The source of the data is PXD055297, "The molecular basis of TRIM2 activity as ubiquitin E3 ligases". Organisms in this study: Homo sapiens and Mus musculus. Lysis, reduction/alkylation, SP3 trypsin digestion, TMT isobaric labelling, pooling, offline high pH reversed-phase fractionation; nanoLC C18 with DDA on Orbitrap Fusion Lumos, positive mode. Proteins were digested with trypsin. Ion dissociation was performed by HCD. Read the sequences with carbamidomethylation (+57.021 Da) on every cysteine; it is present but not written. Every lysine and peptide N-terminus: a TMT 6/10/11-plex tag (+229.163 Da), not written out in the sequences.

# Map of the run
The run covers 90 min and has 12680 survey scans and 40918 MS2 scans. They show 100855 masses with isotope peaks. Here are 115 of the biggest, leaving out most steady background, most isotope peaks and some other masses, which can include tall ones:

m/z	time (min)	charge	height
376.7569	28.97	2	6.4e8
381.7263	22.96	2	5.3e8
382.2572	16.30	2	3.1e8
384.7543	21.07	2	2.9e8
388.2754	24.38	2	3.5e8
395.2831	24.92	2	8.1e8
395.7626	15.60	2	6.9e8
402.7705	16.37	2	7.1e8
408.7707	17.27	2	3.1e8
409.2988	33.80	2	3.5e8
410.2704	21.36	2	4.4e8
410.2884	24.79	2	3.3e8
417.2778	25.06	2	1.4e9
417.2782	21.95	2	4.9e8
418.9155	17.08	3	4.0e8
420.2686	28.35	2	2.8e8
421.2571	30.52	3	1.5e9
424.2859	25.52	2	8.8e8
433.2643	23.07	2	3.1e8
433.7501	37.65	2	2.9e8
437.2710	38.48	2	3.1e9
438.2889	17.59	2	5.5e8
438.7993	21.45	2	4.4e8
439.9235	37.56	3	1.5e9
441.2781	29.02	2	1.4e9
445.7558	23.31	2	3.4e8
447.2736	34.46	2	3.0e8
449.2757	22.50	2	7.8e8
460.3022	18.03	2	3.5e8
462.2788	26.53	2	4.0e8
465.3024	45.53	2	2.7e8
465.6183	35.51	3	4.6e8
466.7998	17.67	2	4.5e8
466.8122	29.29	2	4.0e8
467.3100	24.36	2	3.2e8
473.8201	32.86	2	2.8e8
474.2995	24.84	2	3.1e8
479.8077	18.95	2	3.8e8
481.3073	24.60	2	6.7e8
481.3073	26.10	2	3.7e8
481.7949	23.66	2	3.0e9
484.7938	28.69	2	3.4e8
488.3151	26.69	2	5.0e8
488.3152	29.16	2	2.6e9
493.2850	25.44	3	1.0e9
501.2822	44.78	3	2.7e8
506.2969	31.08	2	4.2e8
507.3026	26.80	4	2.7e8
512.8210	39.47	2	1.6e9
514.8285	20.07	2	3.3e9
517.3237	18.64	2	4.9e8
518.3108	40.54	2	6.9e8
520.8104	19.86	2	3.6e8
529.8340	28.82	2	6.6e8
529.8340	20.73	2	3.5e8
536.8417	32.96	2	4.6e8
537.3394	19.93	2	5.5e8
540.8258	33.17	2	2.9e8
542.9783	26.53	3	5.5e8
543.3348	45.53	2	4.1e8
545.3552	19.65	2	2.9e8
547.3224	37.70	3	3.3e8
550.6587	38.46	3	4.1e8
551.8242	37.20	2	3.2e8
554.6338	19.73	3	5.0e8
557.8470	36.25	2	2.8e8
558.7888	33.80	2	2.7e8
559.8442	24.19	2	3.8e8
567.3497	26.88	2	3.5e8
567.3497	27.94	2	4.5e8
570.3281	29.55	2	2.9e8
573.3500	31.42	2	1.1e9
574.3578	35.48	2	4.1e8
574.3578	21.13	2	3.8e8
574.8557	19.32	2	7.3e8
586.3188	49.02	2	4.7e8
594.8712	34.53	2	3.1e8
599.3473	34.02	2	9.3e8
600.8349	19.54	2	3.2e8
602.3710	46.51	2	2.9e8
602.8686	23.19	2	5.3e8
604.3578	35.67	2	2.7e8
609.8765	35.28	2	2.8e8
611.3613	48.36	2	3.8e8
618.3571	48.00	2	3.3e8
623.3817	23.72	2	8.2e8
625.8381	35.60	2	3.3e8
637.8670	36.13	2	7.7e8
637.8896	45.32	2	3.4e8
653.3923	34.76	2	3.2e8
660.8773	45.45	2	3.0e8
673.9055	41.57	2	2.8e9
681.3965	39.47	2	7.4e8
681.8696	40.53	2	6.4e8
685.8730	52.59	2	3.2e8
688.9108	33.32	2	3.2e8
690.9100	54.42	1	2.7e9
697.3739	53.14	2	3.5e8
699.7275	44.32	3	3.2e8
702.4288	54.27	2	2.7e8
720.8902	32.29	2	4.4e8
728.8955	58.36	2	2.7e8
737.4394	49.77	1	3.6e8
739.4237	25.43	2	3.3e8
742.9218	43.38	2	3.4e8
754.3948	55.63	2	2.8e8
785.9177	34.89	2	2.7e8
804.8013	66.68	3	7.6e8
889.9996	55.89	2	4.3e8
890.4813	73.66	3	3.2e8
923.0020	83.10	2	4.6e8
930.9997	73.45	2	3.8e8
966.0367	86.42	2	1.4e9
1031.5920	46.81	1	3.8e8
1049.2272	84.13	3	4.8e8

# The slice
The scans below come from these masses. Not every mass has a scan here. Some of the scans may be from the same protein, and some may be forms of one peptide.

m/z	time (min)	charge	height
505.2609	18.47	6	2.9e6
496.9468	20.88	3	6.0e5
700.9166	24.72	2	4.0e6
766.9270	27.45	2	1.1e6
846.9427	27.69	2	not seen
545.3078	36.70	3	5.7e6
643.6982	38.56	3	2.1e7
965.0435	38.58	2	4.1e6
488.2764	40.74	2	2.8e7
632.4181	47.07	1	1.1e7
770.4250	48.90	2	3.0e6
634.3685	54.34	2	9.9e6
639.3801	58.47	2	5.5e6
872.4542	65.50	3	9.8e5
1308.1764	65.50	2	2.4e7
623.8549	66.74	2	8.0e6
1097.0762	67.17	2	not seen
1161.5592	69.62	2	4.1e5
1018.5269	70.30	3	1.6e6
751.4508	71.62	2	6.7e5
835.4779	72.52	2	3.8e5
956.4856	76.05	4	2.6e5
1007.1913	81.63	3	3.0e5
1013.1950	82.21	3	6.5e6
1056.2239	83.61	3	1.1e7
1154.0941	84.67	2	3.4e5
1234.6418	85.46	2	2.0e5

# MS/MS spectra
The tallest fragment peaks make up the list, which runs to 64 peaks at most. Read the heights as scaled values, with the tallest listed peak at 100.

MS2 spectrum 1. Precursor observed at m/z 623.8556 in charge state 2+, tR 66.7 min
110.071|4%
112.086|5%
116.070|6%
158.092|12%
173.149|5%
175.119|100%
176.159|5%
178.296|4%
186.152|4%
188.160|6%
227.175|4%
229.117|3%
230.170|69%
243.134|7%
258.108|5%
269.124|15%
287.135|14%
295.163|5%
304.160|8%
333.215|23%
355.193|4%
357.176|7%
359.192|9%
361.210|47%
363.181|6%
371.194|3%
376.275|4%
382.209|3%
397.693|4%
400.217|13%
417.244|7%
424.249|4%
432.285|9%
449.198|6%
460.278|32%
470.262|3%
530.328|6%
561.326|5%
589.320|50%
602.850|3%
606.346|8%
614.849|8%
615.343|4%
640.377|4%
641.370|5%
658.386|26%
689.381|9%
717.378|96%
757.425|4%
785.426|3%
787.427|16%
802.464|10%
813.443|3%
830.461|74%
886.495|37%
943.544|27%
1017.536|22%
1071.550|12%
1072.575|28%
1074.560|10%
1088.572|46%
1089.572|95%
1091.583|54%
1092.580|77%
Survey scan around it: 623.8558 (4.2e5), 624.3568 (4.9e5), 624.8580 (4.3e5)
Top candidate: MVEQLLER
Assignment confidence: 99%
From: Sterol-4-alpha-carboxylate 3-dehydrogenase, decarboxylating (Nsdhl, Q9R1J0)
Peak annotations: 175.119 -> y1 | 304.160 -> y2 | 417.244 -> y3 | 530.328 -> y4 | 658.386 -> y5 | 787.427 -> y6 | 886.495 -> y7 | 361.210 -> b1 | 460.278 -> b2 | 589.320 -> b3 | 717.378 -> b4 | 830.461 -> b5 | 943.544 -> b6 | 158.092 -> y1-NH3 | 287.135 -> y2-NH3 | 400.217 -> y3-NH3 | 640.377 -> y5-H2O | 333.215 -> a1 | 432.285 -> a2 | 561.326 -> a3 | 689.381 -> a4 | 802.464 -> a5 | 614.849 -> precursor-H2O++ | 615.343 -> precursor-NH3++ | 227.175 -> LL internal | 229.117 -> VE internal | 243.134 -> LE internal | 258.108 -> EQ internal | 357.176 -> VEQ internal | 371.194 -> EQL internal | 470.262 -> VEQL internal | 112.086 -> immonium R-NH3 | 230.170 -> intact tag

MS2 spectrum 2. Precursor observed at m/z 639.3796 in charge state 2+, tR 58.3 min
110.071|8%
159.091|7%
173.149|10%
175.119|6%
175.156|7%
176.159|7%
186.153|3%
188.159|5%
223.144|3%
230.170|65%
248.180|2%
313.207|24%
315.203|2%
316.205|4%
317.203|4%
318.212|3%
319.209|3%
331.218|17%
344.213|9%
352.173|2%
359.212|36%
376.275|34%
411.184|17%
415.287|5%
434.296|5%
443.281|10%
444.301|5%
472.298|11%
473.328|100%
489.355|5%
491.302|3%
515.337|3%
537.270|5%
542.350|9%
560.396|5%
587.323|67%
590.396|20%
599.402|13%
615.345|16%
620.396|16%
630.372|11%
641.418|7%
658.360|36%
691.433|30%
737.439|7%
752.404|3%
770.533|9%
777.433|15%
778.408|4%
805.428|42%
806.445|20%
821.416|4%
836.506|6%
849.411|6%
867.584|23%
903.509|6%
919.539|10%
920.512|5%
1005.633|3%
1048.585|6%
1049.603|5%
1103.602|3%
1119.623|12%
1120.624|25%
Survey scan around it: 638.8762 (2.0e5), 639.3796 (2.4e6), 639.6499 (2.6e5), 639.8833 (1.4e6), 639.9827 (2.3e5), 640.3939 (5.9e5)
Top candidate: ELDAFPK
Assignment confidence: 99%
From: Endoplasmic reticulum-Golgi intermediate compartment protein 2 (Ergic2, Q9CR89)
Peak annotations: 376.275 -> y1 | 473.328 -> y2 | 620.396 -> y3 | 691.433 -> y4 | 919.539 -> y6 | 359.212 -> b1 | 472.298 -> b2 | 587.323 -> b3 | 658.360 -> b4 | 805.428 -> b5 | 331.218 -> a1 | 444.301 -> a2 | 777.433 -> a5 | 630.372 -> precursor-H2O++ | 230.170 -> intact tag

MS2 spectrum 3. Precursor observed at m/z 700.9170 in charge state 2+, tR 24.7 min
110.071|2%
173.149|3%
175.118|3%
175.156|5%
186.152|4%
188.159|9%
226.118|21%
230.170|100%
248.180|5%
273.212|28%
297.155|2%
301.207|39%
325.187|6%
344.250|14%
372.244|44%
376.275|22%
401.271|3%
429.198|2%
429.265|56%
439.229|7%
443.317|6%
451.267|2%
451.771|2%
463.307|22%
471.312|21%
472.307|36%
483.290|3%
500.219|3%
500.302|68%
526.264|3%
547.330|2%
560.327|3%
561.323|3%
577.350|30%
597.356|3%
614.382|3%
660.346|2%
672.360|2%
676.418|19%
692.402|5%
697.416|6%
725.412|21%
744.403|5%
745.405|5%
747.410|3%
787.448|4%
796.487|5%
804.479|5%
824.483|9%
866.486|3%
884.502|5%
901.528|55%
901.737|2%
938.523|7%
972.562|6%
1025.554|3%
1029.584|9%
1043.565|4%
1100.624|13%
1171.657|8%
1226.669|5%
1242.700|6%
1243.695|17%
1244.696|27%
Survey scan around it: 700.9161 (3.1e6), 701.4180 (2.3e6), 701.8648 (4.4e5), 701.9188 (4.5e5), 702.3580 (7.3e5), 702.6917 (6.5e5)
Top candidate: AAGAPQVNSK
Assignment confidence: 99%
From: Neurabin-2 (Ppp1r9b, Q6R891)
Peak annotations: 376.275 -> y1 | 463.307 -> y2 | 577.350 -> y3 | 676.418 -> y4 | 804.479 -> y5 | 901.528 -> y6 | 451.267 -> y6++ | 972.562 -> y7 | 1029.584 -> y8 | 1100.624 -> y9 | 301.207 -> b1 | 372.244 -> b2 | 429.265 -> b3 | 500.302 -> b4 | 597.356 -> b5 | 725.412 -> b6 | 824.483 -> b7 | 938.523 -> b8 | 1025.554 -> b9 | 560.327 -> y3-NH3 | 787.448 -> y5-NH3 | 884.502 -> y6-NH3 | 273.212 -> a1 | 344.250 -> a2 | 401.271 -> a3 | 472.307 -> a4 | 697.416 -> a6 | 796.487 -> a7 | 692.402 -> precursor-NH3++ | 226.118 -> PQ internal | 297.155 -> APQ internal | 325.187 -> PQV internal | 439.229 -> PQVN internal | 526.264 -> PQVNS internal | 230.170 -> intact tag | 451.771 -> y6++ iso1

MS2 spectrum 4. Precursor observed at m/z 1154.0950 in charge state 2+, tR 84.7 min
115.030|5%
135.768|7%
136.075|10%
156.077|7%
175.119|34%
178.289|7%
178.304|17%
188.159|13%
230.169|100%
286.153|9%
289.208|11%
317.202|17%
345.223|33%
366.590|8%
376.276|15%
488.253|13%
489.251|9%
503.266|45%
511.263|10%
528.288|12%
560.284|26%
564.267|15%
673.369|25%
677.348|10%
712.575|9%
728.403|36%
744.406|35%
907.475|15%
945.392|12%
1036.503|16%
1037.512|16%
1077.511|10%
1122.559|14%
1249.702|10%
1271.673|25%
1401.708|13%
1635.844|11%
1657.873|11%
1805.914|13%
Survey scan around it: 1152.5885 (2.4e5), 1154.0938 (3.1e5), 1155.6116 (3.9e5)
Top candidate: SADGLAYEPALFDLSPQQR
Assignment confidence: 99%
From: Endoplasmic reticulum-Golgi intermediate compartment protein 2 (Ergic2, Q9CR89)
Peak annotations: 175.119 -> y1 | 528.288 -> y4 | 728.403 -> y6 | 1271.673 -> y11 | 317.202 -> b1 | 503.266 -> b3 | 560.284 -> b4 | 673.369 -> b5 | 744.406 -> b6 | 907.475 -> b7 | 1036.503 -> b8 | 286.153 -> y2-NH3 | 511.263 -> y4-NH3 | 289.208 -> a1 | 136.075 -> immonium Y | 230.169 -> intact tag | 1037.512 -> b8 iso1

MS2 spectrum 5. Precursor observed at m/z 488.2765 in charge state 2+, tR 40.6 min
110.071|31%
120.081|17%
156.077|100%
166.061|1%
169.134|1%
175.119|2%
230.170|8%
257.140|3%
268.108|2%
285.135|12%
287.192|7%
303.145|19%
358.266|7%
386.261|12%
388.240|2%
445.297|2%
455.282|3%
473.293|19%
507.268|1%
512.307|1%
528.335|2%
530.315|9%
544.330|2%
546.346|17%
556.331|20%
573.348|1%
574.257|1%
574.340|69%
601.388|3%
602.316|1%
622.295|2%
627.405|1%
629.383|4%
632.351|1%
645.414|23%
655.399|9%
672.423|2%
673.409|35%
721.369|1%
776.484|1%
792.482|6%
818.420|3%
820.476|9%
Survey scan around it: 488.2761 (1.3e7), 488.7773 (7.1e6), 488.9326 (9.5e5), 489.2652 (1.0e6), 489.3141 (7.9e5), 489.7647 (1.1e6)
Top candidate: GVSTVFH
Assignment confidence: 99%
From: Sterol-4-alpha-carboxylate 3-dehydrogenase, decarboxylating (Nsdhl, Q9R1J0)
Peak annotations: 156.077 -> y1 | 303.145 -> y2 | 287.192 -> b1 | 386.261 -> b2 | 473.293 -> b3 | 574.340 -> b4 | 673.409 -> b5 | 820.476 -> b6 | 285.135 -> y2-H2O | 455.282 -> b3-H2O | 556.331 -> b4-H2O | 655.399 -> b5-H2O | 358.266 -> a2 | 445.297 -> a3 | 546.346 -> a4 | 645.414 -> a5 | 792.482 -> a6 | 110.071 -> immonium H | 120.081 -> immonium F | 230.170 -> intact tag

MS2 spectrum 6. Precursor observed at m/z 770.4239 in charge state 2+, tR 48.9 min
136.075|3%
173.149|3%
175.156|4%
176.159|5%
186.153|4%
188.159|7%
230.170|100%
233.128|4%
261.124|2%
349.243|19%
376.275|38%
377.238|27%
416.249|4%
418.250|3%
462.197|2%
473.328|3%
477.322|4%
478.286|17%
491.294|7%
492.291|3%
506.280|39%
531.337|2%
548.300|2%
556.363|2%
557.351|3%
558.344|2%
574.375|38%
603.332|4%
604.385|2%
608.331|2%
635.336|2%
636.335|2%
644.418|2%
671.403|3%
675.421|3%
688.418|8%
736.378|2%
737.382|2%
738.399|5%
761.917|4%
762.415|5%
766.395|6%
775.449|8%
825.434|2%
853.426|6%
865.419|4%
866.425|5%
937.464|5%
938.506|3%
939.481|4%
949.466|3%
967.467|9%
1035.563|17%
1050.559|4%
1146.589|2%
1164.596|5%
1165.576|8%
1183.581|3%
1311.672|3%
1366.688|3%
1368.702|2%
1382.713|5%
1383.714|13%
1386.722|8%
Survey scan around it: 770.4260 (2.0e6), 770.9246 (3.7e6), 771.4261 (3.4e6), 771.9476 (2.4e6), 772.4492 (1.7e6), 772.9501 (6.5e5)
Top candidate: FNGSTEALDK
Assignment confidence: 99%
From: Neurabin-2 (Ppp1r9b, Q6R891)
Peak annotations: 376.275 -> y1 | 491.294 -> y2 | 604.385 -> y3 | 675.421 -> y4 | 377.238 -> b1 | 548.300 -> b3 | 635.336 -> b4 | 736.378 -> b5 | 865.419 -> b6 | 1146.589 -> y9-NH3 | 349.243 -> a1 | 761.917 -> precursor-NH3++ | 230.170 -> intact tag | 762.415 -> precursor-NH3++ iso1 | 866.425 -> b6 iso1
Apparently also in the isolation window: FEPYSNPTK/2 at m/z 770.92, with 477.322 -> y2 | 506.280 -> b2 | 574.375 -> y3 | 603.332 -> b3 | 688.418 -> y4 | 766.395 -> b4 | 775.449 -> y5 | 853.426 -> b5 | 938.506 -> y6 | 967.467 -> b6 | 1035.563 -> y7 | 1165.576 -> b8

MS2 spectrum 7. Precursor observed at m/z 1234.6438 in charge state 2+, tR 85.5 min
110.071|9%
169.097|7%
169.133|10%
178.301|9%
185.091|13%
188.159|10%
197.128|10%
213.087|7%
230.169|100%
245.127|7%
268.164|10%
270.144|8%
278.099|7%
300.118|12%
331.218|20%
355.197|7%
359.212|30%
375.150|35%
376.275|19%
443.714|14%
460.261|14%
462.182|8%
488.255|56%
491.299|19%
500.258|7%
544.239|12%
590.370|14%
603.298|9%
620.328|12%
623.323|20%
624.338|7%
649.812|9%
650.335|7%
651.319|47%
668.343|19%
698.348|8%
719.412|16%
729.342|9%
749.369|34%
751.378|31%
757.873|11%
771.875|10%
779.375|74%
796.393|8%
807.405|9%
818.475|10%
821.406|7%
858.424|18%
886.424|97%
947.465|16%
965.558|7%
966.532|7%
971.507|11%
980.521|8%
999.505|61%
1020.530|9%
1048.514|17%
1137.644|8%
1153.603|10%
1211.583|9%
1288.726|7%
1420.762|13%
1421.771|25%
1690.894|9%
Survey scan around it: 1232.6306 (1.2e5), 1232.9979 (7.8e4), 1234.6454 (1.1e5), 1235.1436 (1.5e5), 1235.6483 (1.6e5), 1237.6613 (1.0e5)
Top candidate: EEYQPATPGLGMFVEVKD
Assignment confidence: 99%
From: Transmembrane emp24 domain-containing protein 9 (Tmed9, Q99KF1)
Peak annotations: 491.299 -> y2 | 590.370 -> y3 | 719.412 -> y4 | 818.475 -> y5 | 1153.603 -> y8 | 1420.762 -> y11 | 359.212 -> b1 | 488.255 -> b2 | 651.319 -> b3 | 779.375 -> b4 | 947.465 -> b6 | 1048.514 -> b7 | 858.424 -> b5-H2O | 331.218 -> a1 | 460.261 -> a2 | 623.323 -> a3 | 751.378 -> a4 | 268.164 -> PGL internal | 270.144 -> PAT internal | 603.298 -> PGLGMF internal | 230.169 -> intact tag

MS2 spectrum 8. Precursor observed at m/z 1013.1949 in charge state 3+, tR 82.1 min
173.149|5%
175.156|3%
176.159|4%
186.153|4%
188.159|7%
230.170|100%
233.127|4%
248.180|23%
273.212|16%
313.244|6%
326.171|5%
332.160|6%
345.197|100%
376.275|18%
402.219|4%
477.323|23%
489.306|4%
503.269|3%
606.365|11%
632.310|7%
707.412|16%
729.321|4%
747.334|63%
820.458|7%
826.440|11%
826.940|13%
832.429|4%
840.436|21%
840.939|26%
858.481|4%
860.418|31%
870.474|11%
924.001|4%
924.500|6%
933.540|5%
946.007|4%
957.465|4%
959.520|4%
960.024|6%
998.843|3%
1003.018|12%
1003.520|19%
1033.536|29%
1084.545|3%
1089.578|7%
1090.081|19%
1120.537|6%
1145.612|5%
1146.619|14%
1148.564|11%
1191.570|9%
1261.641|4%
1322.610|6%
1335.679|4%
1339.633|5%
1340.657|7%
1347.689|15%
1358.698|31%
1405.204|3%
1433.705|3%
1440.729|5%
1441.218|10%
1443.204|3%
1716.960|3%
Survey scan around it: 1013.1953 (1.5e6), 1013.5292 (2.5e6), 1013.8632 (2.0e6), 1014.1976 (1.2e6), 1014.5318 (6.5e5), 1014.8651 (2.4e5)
Top candidate: N(+0.98)GTEDLPYAMKPIDYYTETK
Assignment confidence: 99%
From: Sterol-4-alpha-carboxylate 3-dehydrogenase, decarboxylating (Nsdhl, Q9R1J0)
Peak annotations: 376.275 -> y1 | 477.323 -> y2 | 606.365 -> y3 | 707.412 -> y4 | 870.474 -> y5 | 1033.536 -> y6 | 1148.564 -> y7 | 1261.641 -> y8 | 1358.698 -> y9 | 858.481 -> y10++ | 924.001 -> y11++ | 959.520 -> y12++ | 1089.578 -> y14++ | 345.197 -> b1 | 402.219 -> b2 | 503.269 -> b3 | 632.310 -> b4 | 747.334 -> b5 | 860.418 -> b6 | 957.465 -> b7 | 1120.537 -> b8 | 1191.570 -> b9 | 1322.610 -> b10 | 840.436 -> b11++ | 1003.018 -> b14++ | 1084.545 -> b15++ | 729.321 -> b5-H2O | 326.171 -> DLP internal | 332.160 -> PYA internal | 489.306 -> MK internal | 820.458 -> PYAMK internal | 230.170 -> intact tag | 840.939 -> b11++ iso1 | 924.500 -> y11++ iso1 | 960.024 -> y12++ iso1 | 1003.520 -> b14++ iso1 | 1090.081 -> y14++ iso1

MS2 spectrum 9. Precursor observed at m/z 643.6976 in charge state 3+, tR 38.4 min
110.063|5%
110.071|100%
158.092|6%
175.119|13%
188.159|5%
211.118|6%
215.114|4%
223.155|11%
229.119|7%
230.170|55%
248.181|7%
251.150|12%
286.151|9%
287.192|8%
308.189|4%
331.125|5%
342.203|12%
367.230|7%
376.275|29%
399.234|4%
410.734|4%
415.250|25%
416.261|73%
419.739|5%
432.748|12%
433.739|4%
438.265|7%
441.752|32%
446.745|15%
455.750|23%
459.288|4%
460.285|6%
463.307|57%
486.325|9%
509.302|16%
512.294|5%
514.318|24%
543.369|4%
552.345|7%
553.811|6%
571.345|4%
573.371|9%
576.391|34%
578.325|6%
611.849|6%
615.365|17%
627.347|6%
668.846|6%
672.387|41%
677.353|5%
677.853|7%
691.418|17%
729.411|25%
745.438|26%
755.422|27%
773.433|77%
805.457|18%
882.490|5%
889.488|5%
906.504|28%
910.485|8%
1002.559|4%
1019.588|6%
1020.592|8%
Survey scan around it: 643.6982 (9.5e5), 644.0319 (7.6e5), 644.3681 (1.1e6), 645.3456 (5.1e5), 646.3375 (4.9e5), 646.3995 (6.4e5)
Top candidate: GQVTGTHLTNDISK
Assignment confidence: 99%
From: Sterol-4-alpha-carboxylate 3-dehydrogenase, decarboxylating (Nsdhl, Q9R1J0)
Peak annotations: 376.275 -> y1 | 463.307 -> y2 | 576.391 -> y3 | 691.418 -> y4 | 805.457 -> y5 | 906.504 -> y6 | 1019.588 -> y7 | 287.192 -> b1 | 415.250 -> b2 | 514.318 -> b3 | 615.365 -> b4 | 672.387 -> b5 | 773.433 -> b6 | 910.485 -> b7 | 455.750 -> b7++ | 512.294 -> b8++ | 677.353 -> b11++ | 889.488 -> y6-NH3 | 1002.559 -> y7-NH3 | 755.422 -> b6-H2O | 446.745 -> b7-H2O++ | 553.811 -> b9-H2O++ | 486.325 -> a3 | 745.438 -> a6 | 223.155 -> HL-CO internal | 229.119 -> DI internal | 251.150 -> HL internal | 331.125 -> TND internal | 110.071 -> immonium H | 230.170 -> intact tag | 677.853 -> b11++ iso1 | 1020.592 -> y7 iso1

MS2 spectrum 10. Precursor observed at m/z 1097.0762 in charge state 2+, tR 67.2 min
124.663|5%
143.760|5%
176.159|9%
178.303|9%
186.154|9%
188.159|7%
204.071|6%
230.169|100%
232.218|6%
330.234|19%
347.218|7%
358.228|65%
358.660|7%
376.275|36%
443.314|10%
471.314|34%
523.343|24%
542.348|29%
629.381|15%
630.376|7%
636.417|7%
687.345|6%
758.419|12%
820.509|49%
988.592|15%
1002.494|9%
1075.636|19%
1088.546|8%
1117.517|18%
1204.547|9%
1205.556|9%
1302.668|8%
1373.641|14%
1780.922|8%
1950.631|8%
Top candidate: QLASEEDDSPAPSLFK isolated at M+1
Assignment confidence: 99%
From: Conserved oligomeric Golgi complex subunit 1 (Cog1, Q9Z160)
Peak annotations: 376.275 -> y1 | 523.343 -> y2 | 820.509 -> y5 | 988.592 -> y7 | 1075.636 -> y8 | 358.228 -> b1 | 471.314 -> b2 | 542.348 -> b3 | 629.381 -> b4 | 758.419 -> b5 | 1002.494 -> b7 | 1117.517 -> b8 | 1204.547 -> b9 | 330.234 -> a1 | 443.314 -> a2 | 230.169 -> intact tag | 1205.556 -> b9 iso1

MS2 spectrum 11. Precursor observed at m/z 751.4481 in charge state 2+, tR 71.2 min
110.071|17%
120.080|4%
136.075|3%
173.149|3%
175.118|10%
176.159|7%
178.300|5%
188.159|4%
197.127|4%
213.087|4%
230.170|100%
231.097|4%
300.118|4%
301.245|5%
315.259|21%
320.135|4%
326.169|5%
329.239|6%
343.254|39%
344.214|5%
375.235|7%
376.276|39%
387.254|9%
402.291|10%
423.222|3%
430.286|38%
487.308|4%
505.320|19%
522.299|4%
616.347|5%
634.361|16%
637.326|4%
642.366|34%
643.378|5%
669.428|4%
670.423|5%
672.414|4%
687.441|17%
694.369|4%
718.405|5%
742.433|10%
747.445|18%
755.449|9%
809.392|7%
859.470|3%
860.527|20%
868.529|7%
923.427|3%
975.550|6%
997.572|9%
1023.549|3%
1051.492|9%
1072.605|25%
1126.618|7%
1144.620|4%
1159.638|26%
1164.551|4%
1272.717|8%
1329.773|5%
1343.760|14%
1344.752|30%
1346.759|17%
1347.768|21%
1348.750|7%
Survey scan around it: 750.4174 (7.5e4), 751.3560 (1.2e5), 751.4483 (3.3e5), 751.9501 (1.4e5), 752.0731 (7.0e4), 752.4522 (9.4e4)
Top candidate: LSPDILEEK
Assignment confidence: 99%
From: Atlastin-3 (Atl3, Q91YH5)
Peak annotations: 376.276 -> y1 | 505.320 -> y2 | 634.361 -> y3 | 747.445 -> y4 | 860.527 -> y5 | 975.550 -> y6 | 1072.605 -> y7 | 1159.638 -> y8 | 343.254 -> b1 | 430.286 -> b2 | 642.366 -> b4 | 755.449 -> b5 | 868.529 -> b6 | 997.572 -> b7 | 1126.618 -> b8 | 487.308 -> y2-H2O | 616.347 -> y3-H2O | 315.259 -> a1 | 402.291 -> a2 | 742.433 -> precursor-H2O++ | 213.087 -> PD internal | 300.118 -> SPD internal | 326.169 -> PDI internal | 230.170 -> intact tag

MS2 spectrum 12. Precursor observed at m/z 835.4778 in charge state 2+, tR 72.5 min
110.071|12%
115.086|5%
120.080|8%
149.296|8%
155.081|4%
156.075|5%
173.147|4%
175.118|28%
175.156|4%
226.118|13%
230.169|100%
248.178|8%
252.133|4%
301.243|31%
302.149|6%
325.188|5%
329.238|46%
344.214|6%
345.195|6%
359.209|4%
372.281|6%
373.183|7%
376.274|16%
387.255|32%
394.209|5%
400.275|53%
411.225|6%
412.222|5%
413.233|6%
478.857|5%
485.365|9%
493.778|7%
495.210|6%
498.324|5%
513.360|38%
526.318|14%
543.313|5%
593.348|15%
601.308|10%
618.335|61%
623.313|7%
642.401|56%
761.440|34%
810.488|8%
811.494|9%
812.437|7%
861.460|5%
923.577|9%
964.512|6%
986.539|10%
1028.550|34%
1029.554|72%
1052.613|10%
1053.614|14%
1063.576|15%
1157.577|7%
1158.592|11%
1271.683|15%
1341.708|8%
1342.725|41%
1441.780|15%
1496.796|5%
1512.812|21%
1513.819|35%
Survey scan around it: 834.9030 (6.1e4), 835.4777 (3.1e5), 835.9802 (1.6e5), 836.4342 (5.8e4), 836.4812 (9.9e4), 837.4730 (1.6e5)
Top candidate: VALEPALEPGFAAR
Assignment confidence: 99%
From: Protein phosphatase 1 regulatory subunit 3E (Ppp1r3e, Q8BRJ4)
Peak annotations: 175.118 -> y1 | 618.335 -> y6 | 1028.550 -> y10 | 1341.708 -> y13 | 329.238 -> b1 | 400.275 -> b2 | 513.360 -> b3 | 642.401 -> b4 | 810.488 -> b6 | 923.577 -> b7 | 1052.613 -> b8 | 601.308 -> y6-NH3 | 301.243 -> a1 | 372.281 -> a2 | 485.365 -> a3 | 302.149 -> PGF internal | 411.225 -> ALEP internal | 120.080 -> immonium F | 230.169 -> intact tag | 1053.614 -> b8 iso1

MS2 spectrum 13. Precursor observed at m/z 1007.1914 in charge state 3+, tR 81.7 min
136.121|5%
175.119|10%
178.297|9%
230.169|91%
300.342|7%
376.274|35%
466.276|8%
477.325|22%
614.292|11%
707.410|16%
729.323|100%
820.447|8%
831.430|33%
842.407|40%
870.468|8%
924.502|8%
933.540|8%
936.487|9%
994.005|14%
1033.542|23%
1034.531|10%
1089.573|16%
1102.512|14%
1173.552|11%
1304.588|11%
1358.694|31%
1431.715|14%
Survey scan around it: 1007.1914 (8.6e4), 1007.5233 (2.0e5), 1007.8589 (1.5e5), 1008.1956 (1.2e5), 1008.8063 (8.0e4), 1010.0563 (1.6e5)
Against scan 8, this peptide measures about 18.01 Da lighter. Recurring here: scan 8's y1, y2, y4, y5, y6, y9 and y14++. Shifted by that mass: scan 8's b4 to 614.292, b5 to 729.323, b6 to 842.407, b8 to 1102.512, b9 to 1173.552.
Top candidate: N(-17.03)GTEDLPYAMKPIDYYTETK
Assignment confidence: 70%
From: Sterol-4-alpha-carboxylate 3-dehydrogenase, decarboxylating (Nsdhl, Q9R1J0), if the peptide is right
Peak annotations: 376.274 -> y1 | 477.325 -> y2 | 707.410 -> y4 | 870.468 -> y5 | 1033.542 -> y6 | 1358.694 -> y9 | 1089.573 -> y14++ | 614.292 -> b4 | 729.323 -> b5 | 842.407 -> b6 | 1102.512 -> b8 | 1173.552 -> b9 | 1304.588 -> b10 | 831.430 -> b11++ | 936.487 -> b13++ | 994.005 -> b14++ | 820.447 -> PYAMK internal | 230.169 -> intact tag

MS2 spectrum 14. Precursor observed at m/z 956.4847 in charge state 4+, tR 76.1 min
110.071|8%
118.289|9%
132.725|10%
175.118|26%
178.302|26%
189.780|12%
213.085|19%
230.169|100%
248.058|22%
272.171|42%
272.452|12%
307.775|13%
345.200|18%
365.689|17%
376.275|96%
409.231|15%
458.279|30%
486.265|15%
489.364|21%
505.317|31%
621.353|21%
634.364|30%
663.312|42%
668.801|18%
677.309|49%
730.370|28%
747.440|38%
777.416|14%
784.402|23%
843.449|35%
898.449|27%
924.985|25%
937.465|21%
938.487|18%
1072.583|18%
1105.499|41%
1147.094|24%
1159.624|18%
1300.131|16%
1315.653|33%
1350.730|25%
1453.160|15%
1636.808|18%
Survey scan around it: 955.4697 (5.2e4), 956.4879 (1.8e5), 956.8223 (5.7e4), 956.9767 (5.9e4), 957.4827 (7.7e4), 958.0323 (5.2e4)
Relative to scan 11, this peptide measures about 2321.03 Da heavier. The peaks in common include that scan's y1, y2, y3, y4 and y8.
Top candidate: DIYYNNM(+15.99)EEICGGEKPYLSPDILEEK
Assignment confidence: 90%
From: Atlastin-3 (Atl3, Q91YH5)
Peak annotations: 376.275 -> y1 | 505.317 -> y2 | 634.364 -> y3 | 747.440 -> y4 | 1159.624 -> y8 | 1147.094 -> y16++ | 345.200 -> b1 | 458.279 -> b2 | 621.353 -> b3 | 784.402 -> b4 | 898.449 -> b5 | 230.169 -> intact tag

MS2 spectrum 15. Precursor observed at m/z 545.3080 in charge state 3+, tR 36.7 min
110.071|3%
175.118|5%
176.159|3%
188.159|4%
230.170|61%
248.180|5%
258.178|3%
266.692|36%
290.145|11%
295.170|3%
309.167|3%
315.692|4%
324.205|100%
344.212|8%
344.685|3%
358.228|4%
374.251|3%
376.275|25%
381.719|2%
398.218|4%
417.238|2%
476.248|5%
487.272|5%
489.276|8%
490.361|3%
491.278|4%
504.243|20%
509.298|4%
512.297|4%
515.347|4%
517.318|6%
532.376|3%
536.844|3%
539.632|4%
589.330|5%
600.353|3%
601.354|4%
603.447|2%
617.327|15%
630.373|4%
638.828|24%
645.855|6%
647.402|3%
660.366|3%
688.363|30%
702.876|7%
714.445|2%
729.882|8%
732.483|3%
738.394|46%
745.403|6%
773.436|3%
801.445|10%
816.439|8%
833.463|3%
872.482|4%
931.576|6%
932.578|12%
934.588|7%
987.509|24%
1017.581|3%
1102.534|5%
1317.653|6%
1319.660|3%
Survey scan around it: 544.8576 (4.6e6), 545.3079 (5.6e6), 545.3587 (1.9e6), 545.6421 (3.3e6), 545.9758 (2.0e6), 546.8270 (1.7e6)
Top candidate: NCLALADDRK
Assignment confidence: 99%
From: Core histone macro-H2A.1 (Macroh2a1, Q9QZQ8)
Peak annotations: 376.275 -> y1 | 532.376 -> y2 | 266.692 -> y2++ | 647.402 -> y3 | 324.205 -> y3++ | 381.719 -> y4++ | 833.463 -> y5 | 417.238 -> y5++ | 1017.581 -> y7 | 509.298 -> y7++ | 645.855 -> y9++ | 344.212 -> b1 | 504.243 -> b2 | 617.327 -> b3 | 688.363 -> b4 | 801.445 -> b5 | 872.482 -> b6 | 987.509 -> b7 | 1102.534 -> b8 | 515.347 -> y2-NH3 | 258.178 -> y2-NH3++ | 630.373 -> y3-NH3 | 315.692 -> y3-NH3++ | 745.403 -> y4-NH3 | 816.439 -> y5-NH3 | 476.248 -> a2 | 589.330 -> a3 | 660.366 -> a4 | 539.632 -> precursor-NH3+++ | 230.170 -> intact tag

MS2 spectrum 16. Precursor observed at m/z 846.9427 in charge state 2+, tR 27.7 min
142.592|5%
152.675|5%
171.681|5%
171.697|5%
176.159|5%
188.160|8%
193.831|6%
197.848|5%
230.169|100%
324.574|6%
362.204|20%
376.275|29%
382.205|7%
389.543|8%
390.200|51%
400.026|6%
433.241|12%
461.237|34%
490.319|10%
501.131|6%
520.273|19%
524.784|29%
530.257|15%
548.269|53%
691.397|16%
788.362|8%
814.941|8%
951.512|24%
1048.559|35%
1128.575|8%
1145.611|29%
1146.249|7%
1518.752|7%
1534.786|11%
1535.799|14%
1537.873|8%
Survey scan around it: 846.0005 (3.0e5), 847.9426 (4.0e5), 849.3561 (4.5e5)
Top candidate: CASPPPYSNNK
Assignment confidence: 99%
From: Sterol-4-alpha-carboxylate 3-dehydrogenase, decarboxylating (Nsdhl, Q9R1J0)
Peak annotations: 376.275 -> y1 | 490.319 -> y2 | 691.397 -> y4 | 951.512 -> y6 | 1048.559 -> y7 | 524.784 -> y7++ | 1145.611 -> y8 | 390.200 -> b1 | 461.237 -> b2 | 548.269 -> b3 | 530.257 -> b3-H2O | 362.204 -> a1 | 433.241 -> a2 | 520.273 -> a3 | 230.169 -> intact tag

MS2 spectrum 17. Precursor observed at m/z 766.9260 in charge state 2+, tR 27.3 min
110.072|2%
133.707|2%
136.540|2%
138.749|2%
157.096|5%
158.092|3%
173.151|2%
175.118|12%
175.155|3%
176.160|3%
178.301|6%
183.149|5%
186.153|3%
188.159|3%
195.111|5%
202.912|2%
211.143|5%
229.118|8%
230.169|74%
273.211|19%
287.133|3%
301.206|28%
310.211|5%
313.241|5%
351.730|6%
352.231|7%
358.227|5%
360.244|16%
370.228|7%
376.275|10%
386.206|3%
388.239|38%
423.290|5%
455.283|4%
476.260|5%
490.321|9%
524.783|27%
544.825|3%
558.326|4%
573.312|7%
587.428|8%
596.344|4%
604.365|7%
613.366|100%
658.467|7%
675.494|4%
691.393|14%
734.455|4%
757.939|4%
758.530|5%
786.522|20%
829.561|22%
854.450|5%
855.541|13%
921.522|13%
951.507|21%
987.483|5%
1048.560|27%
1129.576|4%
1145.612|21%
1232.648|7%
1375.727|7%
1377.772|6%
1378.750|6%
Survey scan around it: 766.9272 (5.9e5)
Compared with scan 16, this peptide measures about 160.03 Da lighter. The peaks in common include scan 16's y1, y2, y4, y6, y7, y7++ and y8. Moved by the same mass: scan 16's b2 to 301.206 (b1 here), b3 to 388.239 (b2 here).
Top candidate: ASPPPYSNNK
Assignment confidence: 99%
From: Sterol-4-alpha-carboxylate 3-dehydrogenase, decarboxylating (Nsdhl, Q9R1J0)
Peak annotations: 376.275 -> y1 | 490.321 -> y2 | 604.365 -> y3 | 691.393 -> y4 | 854.450 -> y5 | 951.507 -> y6 | 476.260 -> y6++ | 1048.560 -> y7 | 524.783 -> y7++ | 1145.612 -> y8 | 573.312 -> y8++ | 1232.648 -> y9 | 301.206 -> b1 | 388.239 -> b2 | 370.228 -> b2-H2O | 273.211 -> a1 | 360.244 -> a2 | 230.169 -> intact tag

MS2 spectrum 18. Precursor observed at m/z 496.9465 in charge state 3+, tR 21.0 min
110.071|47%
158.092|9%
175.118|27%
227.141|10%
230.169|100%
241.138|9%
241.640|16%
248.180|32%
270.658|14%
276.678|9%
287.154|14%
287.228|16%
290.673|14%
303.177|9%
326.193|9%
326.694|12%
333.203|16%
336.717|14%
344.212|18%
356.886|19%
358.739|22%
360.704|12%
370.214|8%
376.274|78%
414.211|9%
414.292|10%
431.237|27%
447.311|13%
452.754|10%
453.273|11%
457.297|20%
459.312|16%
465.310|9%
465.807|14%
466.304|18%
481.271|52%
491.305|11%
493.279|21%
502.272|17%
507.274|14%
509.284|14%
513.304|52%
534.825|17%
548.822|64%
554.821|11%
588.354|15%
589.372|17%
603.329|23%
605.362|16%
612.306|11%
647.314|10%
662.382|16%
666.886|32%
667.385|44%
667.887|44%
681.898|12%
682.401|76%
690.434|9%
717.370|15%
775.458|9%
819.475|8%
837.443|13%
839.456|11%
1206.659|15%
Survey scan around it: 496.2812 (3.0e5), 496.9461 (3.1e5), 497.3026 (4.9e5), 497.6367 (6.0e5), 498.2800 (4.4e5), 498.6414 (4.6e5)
Top candidate: NHVASVEM(+15.99)K
Assignment confidence: 95%
From: Targeting protein for Xklp2 (Tpx2, A2APB8)
Peak annotations: 376.274 -> y1 | 344.212 -> b1 | 481.271 -> b2 | 241.138 -> b2++ | 290.673 -> b3++ | 326.193 -> b4++ | 459.312 -> y2-CH4SO | 588.354 -> y3-CH4SO | 360.704 -> b5-H2O++ | 453.273 -> a2 | 110.071 -> immonium H | 230.169 -> intact tag

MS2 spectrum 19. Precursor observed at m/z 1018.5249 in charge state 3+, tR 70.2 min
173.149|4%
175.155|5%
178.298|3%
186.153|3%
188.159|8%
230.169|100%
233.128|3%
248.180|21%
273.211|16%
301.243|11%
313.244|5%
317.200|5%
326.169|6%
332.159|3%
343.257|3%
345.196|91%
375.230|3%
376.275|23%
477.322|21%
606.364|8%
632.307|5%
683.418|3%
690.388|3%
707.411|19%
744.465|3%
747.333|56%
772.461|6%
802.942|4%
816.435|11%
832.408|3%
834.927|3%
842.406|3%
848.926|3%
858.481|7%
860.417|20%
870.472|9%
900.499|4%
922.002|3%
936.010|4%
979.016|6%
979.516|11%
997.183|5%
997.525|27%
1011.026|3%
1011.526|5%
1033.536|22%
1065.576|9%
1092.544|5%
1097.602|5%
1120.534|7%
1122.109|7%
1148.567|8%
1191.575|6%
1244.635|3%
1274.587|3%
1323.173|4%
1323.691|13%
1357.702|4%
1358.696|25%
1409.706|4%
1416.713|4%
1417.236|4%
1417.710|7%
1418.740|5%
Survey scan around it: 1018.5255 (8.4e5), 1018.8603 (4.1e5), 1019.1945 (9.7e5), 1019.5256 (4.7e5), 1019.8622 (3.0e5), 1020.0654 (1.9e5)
Compared with scan 8, the neutral mass is about 15.99 Da heavier. Shared peaks include that scan's y2, y3, y4, y5, y6, y7, y9 and y10++. Moved by the same mass, divided by the ion's charge: scan 8's b15++ to 1092.544.
Top candidate: N(+0.98)GTEDLPYAM(+15.99)KPIDYYTETK
Assignment confidence: 99%
From: Sterol-4-alpha-carboxylate 3-dehydrogenase, decarboxylating (Nsdhl, Q9R1J0)
Peak annotations: 376.275 -> y1 | 477.322 -> y2 | 606.364 -> y3 | 707.411 -> y4 | 870.472 -> y5 | 1033.536 -> y6 | 1148.567 -> y7 | 1358.696 -> y9 | 858.481 -> y10++ | 345.196 -> b1 | 632.307 -> b4 | 747.333 -> b5 | 860.417 -> b6 | 1120.534 -> b8 | 1191.575 -> b9 | 1092.544 -> b15++ | 690.388 -> y4-NH3 | 842.406 -> b6-H2O | 317.200 -> a1 | 997.183 -> precursor-CH4SO+++ | 326.169 -> DLP internal | 332.159 -> PYA internal | 230.169 -> intact tag

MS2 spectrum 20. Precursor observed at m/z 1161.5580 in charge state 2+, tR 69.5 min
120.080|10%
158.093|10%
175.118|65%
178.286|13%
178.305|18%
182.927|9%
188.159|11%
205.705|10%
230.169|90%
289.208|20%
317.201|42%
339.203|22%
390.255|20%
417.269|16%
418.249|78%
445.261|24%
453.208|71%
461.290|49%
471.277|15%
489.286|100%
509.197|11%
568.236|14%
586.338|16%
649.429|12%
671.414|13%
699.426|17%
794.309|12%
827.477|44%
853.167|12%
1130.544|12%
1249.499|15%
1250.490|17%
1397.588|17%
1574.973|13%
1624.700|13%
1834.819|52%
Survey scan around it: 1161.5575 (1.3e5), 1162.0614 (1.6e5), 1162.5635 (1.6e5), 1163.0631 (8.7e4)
Top candidate: STAPIQVFSTYSNEDYDR
Assignment confidence: 99%
From: Neurabin-2 (Ppp1r9b, Q6R891)
Peak annotations: 175.118 -> y1 | 453.208 -> y3 | 568.236 -> y4 | 1249.499 -> y10 | 317.201 -> b1 | 418.249 -> b2 | 489.286 -> b3 | 586.338 -> b4 | 699.426 -> b5 | 827.477 -> b6 | 158.093 -> y1-NH3 | 471.277 -> b3-H2O | 289.208 -> a1 | 390.255 -> a2 | 461.290 -> a3 | 339.203 -> PIQ internal | 120.080 -> immonium F | 230.169 -> intact tag

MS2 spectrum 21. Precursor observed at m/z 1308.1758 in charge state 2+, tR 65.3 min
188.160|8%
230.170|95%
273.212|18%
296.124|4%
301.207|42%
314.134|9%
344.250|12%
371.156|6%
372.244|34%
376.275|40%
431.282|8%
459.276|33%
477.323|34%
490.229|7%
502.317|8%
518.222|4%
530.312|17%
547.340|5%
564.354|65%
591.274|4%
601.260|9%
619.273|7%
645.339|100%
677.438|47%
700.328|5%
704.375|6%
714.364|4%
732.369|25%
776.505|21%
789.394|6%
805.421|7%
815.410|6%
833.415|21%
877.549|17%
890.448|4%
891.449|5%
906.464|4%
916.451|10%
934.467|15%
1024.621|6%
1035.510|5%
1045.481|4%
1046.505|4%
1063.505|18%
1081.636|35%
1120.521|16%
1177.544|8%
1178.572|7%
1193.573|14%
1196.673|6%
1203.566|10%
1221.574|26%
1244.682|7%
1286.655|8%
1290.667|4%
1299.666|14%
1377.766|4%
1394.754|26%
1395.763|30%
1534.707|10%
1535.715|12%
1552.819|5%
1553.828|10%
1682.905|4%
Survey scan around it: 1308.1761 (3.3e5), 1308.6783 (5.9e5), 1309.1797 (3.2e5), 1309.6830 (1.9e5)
Top candidate: AASADSTTEGTPTDGFTVLSTK
Assignment confidence: 99%
From: Core histone macro-H2A.1 (Macroh2a1, Q9QZQ8)
Peak annotations: 376.275 -> y1 | 477.323 -> y2 | 564.354 -> y3 | 677.438 -> y4 | 776.505 -> y5 | 877.549 -> y6 | 1024.621 -> y7 | 1081.636 -> y8 | 1196.673 -> y9 | 1394.754 -> y11 | 1552.819 -> y13 | 301.207 -> b1 | 372.244 -> b2 | 459.276 -> b3 | 530.312 -> b4 | 645.339 -> b5 | 732.369 -> b6 | 833.415 -> b7 | 934.467 -> b8 | 1063.505 -> b9 | 1120.521 -> b10 | 1221.574 -> b11 | 1534.707 -> b14 | 714.364 -> b6-H2O | 815.410 -> b7-H2O | 916.451 -> b8-H2O | 1203.566 -> b11-H2O | 273.212 -> a1 | 344.250 -> a2 | 431.282 -> a3 | 502.317 -> a4 | 704.375 -> a6 | 805.421 -> a7 | 906.464 -> a8 | 1035.510 -> a9 | 1299.666 -> precursor-NH3++ | 296.124 -> PTD-H2O internal | 314.134 -> PTD internal | 371.156 -> PTDG internal | 518.222 -> PTDGF internal | 619.273 -> PTDGFT internal | 230.170 -> intact tag | 1395.763 -> y11 iso1 | 1535.715 -> b14 iso1 | 1553.828 -> y13 iso1

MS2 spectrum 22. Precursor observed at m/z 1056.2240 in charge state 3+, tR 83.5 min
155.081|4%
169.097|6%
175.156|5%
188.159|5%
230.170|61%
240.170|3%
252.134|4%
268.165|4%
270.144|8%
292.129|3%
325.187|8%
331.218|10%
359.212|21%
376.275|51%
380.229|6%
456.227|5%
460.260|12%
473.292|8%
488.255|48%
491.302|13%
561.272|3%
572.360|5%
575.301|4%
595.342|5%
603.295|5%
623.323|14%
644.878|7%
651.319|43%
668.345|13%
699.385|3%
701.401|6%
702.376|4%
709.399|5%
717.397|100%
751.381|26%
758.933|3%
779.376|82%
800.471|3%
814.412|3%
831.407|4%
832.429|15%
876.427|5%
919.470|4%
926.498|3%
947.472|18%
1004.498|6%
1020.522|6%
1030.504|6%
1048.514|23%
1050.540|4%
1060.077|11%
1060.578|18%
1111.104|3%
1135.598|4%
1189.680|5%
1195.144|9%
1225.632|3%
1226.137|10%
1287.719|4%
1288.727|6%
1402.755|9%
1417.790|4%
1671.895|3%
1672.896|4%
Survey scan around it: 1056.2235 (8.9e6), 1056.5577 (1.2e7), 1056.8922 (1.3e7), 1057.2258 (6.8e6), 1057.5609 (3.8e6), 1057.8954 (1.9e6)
Relative to scan 7, this peptide measures about 698.38 Da heavier. Shared peaks include that scan's b1, b2, b3, b4, b6 and b7. Shifted by that mass: that scan's y2 to 1189.680 (y6 here), y4 to 1417.790 (y8 here).
Top candidate: EEYQPATPGLGMFVEVKDPEDK
Assignment confidence: 99%
From: Transmembrane emp24 domain-containing protein 9 (Tmed9, Q99KF1)
Peak annotations: 376.275 -> y1 | 491.302 -> y2 | 717.397 -> y4 | 832.429 -> y5 | 1189.680 -> y6 | 595.342 -> y6++ | 644.878 -> y7++ | 1417.790 -> y8 | 709.399 -> y8++ | 758.933 -> y9++ | 926.498 -> y12++ | 1060.077 -> y15++ | 359.212 -> b1 | 488.255 -> b2 | 651.319 -> b3 | 779.376 -> b4 | 876.427 -> b5 | 947.472 -> b6 | 1048.514 -> b7 | 1225.632 -> b18++ | 473.292 -> y2-H2O | 699.385 -> y4-H2O | 814.412 -> y5-H2O | 1030.504 -> b7-H2O | 331.218 -> a1 | 460.260 -> a2 | 623.323 -> a3 | 751.381 -> a4 | 919.470 -> a6 | 1020.522 -> a7 | 1050.540 -> precursor-NH3+++ | 155.081 -> PG internal | 169.097 -> PA internal | 252.134 -> PAT-H2O internal | 268.165 -> PGL internal | 270.144 -> PAT internal | 292.129 -> YQ internal | 325.187 -> PGLG internal | 456.227 -> PGLGM internal | 572.360 -> VKD internal | 603.295 -> PGLGMF internal | 701.401 -> EVKD internal | 230.170 -> intact tag | 1060.578 -> y15++ iso1

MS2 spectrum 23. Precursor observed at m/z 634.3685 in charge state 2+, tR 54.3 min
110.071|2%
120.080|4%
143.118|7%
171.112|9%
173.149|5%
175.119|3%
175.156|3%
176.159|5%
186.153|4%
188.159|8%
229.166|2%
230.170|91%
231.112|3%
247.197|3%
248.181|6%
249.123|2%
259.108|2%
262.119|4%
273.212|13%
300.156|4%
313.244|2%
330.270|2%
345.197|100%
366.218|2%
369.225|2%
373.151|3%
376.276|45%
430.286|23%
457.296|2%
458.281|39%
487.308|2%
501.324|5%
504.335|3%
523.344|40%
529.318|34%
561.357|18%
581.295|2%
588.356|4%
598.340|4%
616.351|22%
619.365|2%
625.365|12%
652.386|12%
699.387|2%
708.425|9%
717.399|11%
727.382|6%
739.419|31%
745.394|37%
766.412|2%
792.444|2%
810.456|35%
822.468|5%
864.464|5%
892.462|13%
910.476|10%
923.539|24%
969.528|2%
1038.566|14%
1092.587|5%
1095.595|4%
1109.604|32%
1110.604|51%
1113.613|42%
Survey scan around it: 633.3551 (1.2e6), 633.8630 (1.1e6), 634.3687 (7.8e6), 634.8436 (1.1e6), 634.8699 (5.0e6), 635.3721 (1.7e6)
Top candidate: DIASEFK
Assignment confidence: 90%
Alternatives: DLASEFK - 5%
These differ only by I and L, which have the same mass.
From: Atlastin-3 (Atl3, Q91YH5) (or a close relative)
Peak annotations (best match): 376.276 -> y1 | 523.344 -> y2 | 652.386 -> y3 | 739.419 -> y4 | 810.456 -> y5 | 923.539 -> y6 | 345.197 -> b1 | 458.281 -> b2 | 529.318 -> b3 | 616.351 -> b4 | 745.394 -> b5 | 892.462 -> b6 | 792.444 -> y5-H2O | 598.340 -> b4-H2O | 727.382 -> b5-H2O | 430.286 -> a2 | 501.324 -> a3 | 588.356 -> a4 | 717.399 -> a5 | 864.464 -> a6 | 625.365 -> precursor-H2O++ | 120.080 -> immonium F | 230.170 -> intact tag

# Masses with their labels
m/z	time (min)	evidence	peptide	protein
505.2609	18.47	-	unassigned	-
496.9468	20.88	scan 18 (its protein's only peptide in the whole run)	NHVASVEM(+15.99)K	Tpx2 (rests on one peptide)
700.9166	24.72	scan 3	AAGAPQVNSK	Ppp1r9b
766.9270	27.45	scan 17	ASPPPYSNNK	Nsdhl
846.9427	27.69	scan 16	CASPPPYSNNK	Nsdhl
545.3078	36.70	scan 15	NCLALADDRK	Macroh2a1
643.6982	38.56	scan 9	GQVTGTHLTNDISK	Nsdhl
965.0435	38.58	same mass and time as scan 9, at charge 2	GQVTGTHLTNDISK	Nsdhl
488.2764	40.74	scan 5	GVSTVFH	Nsdhl
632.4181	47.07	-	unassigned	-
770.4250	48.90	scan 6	FNGSTEALDK	Ppp1r9b
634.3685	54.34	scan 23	DIASEFK	Atl3 (or a close relative)
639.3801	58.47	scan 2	ELDAFPK	Ergic2
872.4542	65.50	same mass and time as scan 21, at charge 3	AASADSTTEGTPTDGFTVLSTK	Macroh2a1
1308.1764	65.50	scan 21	AASADSTTEGTPTDGFTVLSTK	Macroh2a1
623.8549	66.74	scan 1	MVEQLLER	Nsdhl
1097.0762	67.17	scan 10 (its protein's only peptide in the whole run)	QLASEEDDSPAPSLFK isolated at M+1	Cog1 (rests on one peptide)
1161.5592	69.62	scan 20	STAPIQVFSTYSNEDYDR	Ppp1r9b
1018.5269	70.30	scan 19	N(+0.98)GTEDLPYAM(+15.99)KPIDYYTETK	Nsdhl
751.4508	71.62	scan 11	LSPDILEEK	Atl3
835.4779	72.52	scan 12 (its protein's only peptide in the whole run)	VALEPALEPGFAAR	Ppp1r3e (rests on one peptide)
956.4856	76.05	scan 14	DIYYNNM(+15.99)EEICGGEKPYLSPDILEEK	Atl3
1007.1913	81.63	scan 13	N(-17.03)GTEDLPYAMKPIDYYTETK (uncertain)	Nsdhl, if the peptide is right
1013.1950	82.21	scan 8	N(+0.98)GTEDLPYAMKPIDYYTETK	Nsdhl
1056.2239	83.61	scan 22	EEYQPATPGLGMFVEVKDPEDK	Tmed9
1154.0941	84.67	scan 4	SADGLAYEPALFDLSPQQR	Ergic2
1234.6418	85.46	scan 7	EEYQPATPGLGMFVEVKD	Tmed9

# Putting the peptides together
- Scans 1, 5, 8, 9, 16, 17 and 19: 6 peptides of Sterol-4-alpha-carboxylate 3-dehydrogenase, decarboxylating (Nsdhl, Q9R1J0). These scans cover residues 12-25, 42-49, 86-103 and 146-165 of its 362 residues. Scan 13 may belong here too.
- Scans 2 and 4: 2 peptides of Endoplasmic reticulum-Golgi intermediate compartment protein 2 (Ergic2, Q9CR89). These scans cover residues 15-21 and 103-121 of its 377 residues.
- Scans 3, 6 and 20: 3 peptides of Neurabin-2 (Ppp1r9b, Q6R891). These scans cover residues 189-198, 233-242 and 452-469 of its 817 residues.
- Scans 7 and 22: 2 peptides of Transmembrane emp24 domain-containing protein 9 (Tmed9, Q99KF1). These scans cover residues 74-95 of its 235 residues.
- Scans 11, 14 and 23: 3 peptides of Atlastin-3 (Atl3, Q91YH5). These scans cover residues 284-290 and 361-386 of its 541 residues. 1 of the peptides could also come from a close relative.
- Scans 15 and 21: 2 peptides of Core histone macro-H2A.1 (Macroh2a1, Q9QZQ8). These scans cover residues 168-189 and 293-302 of its 369 residues.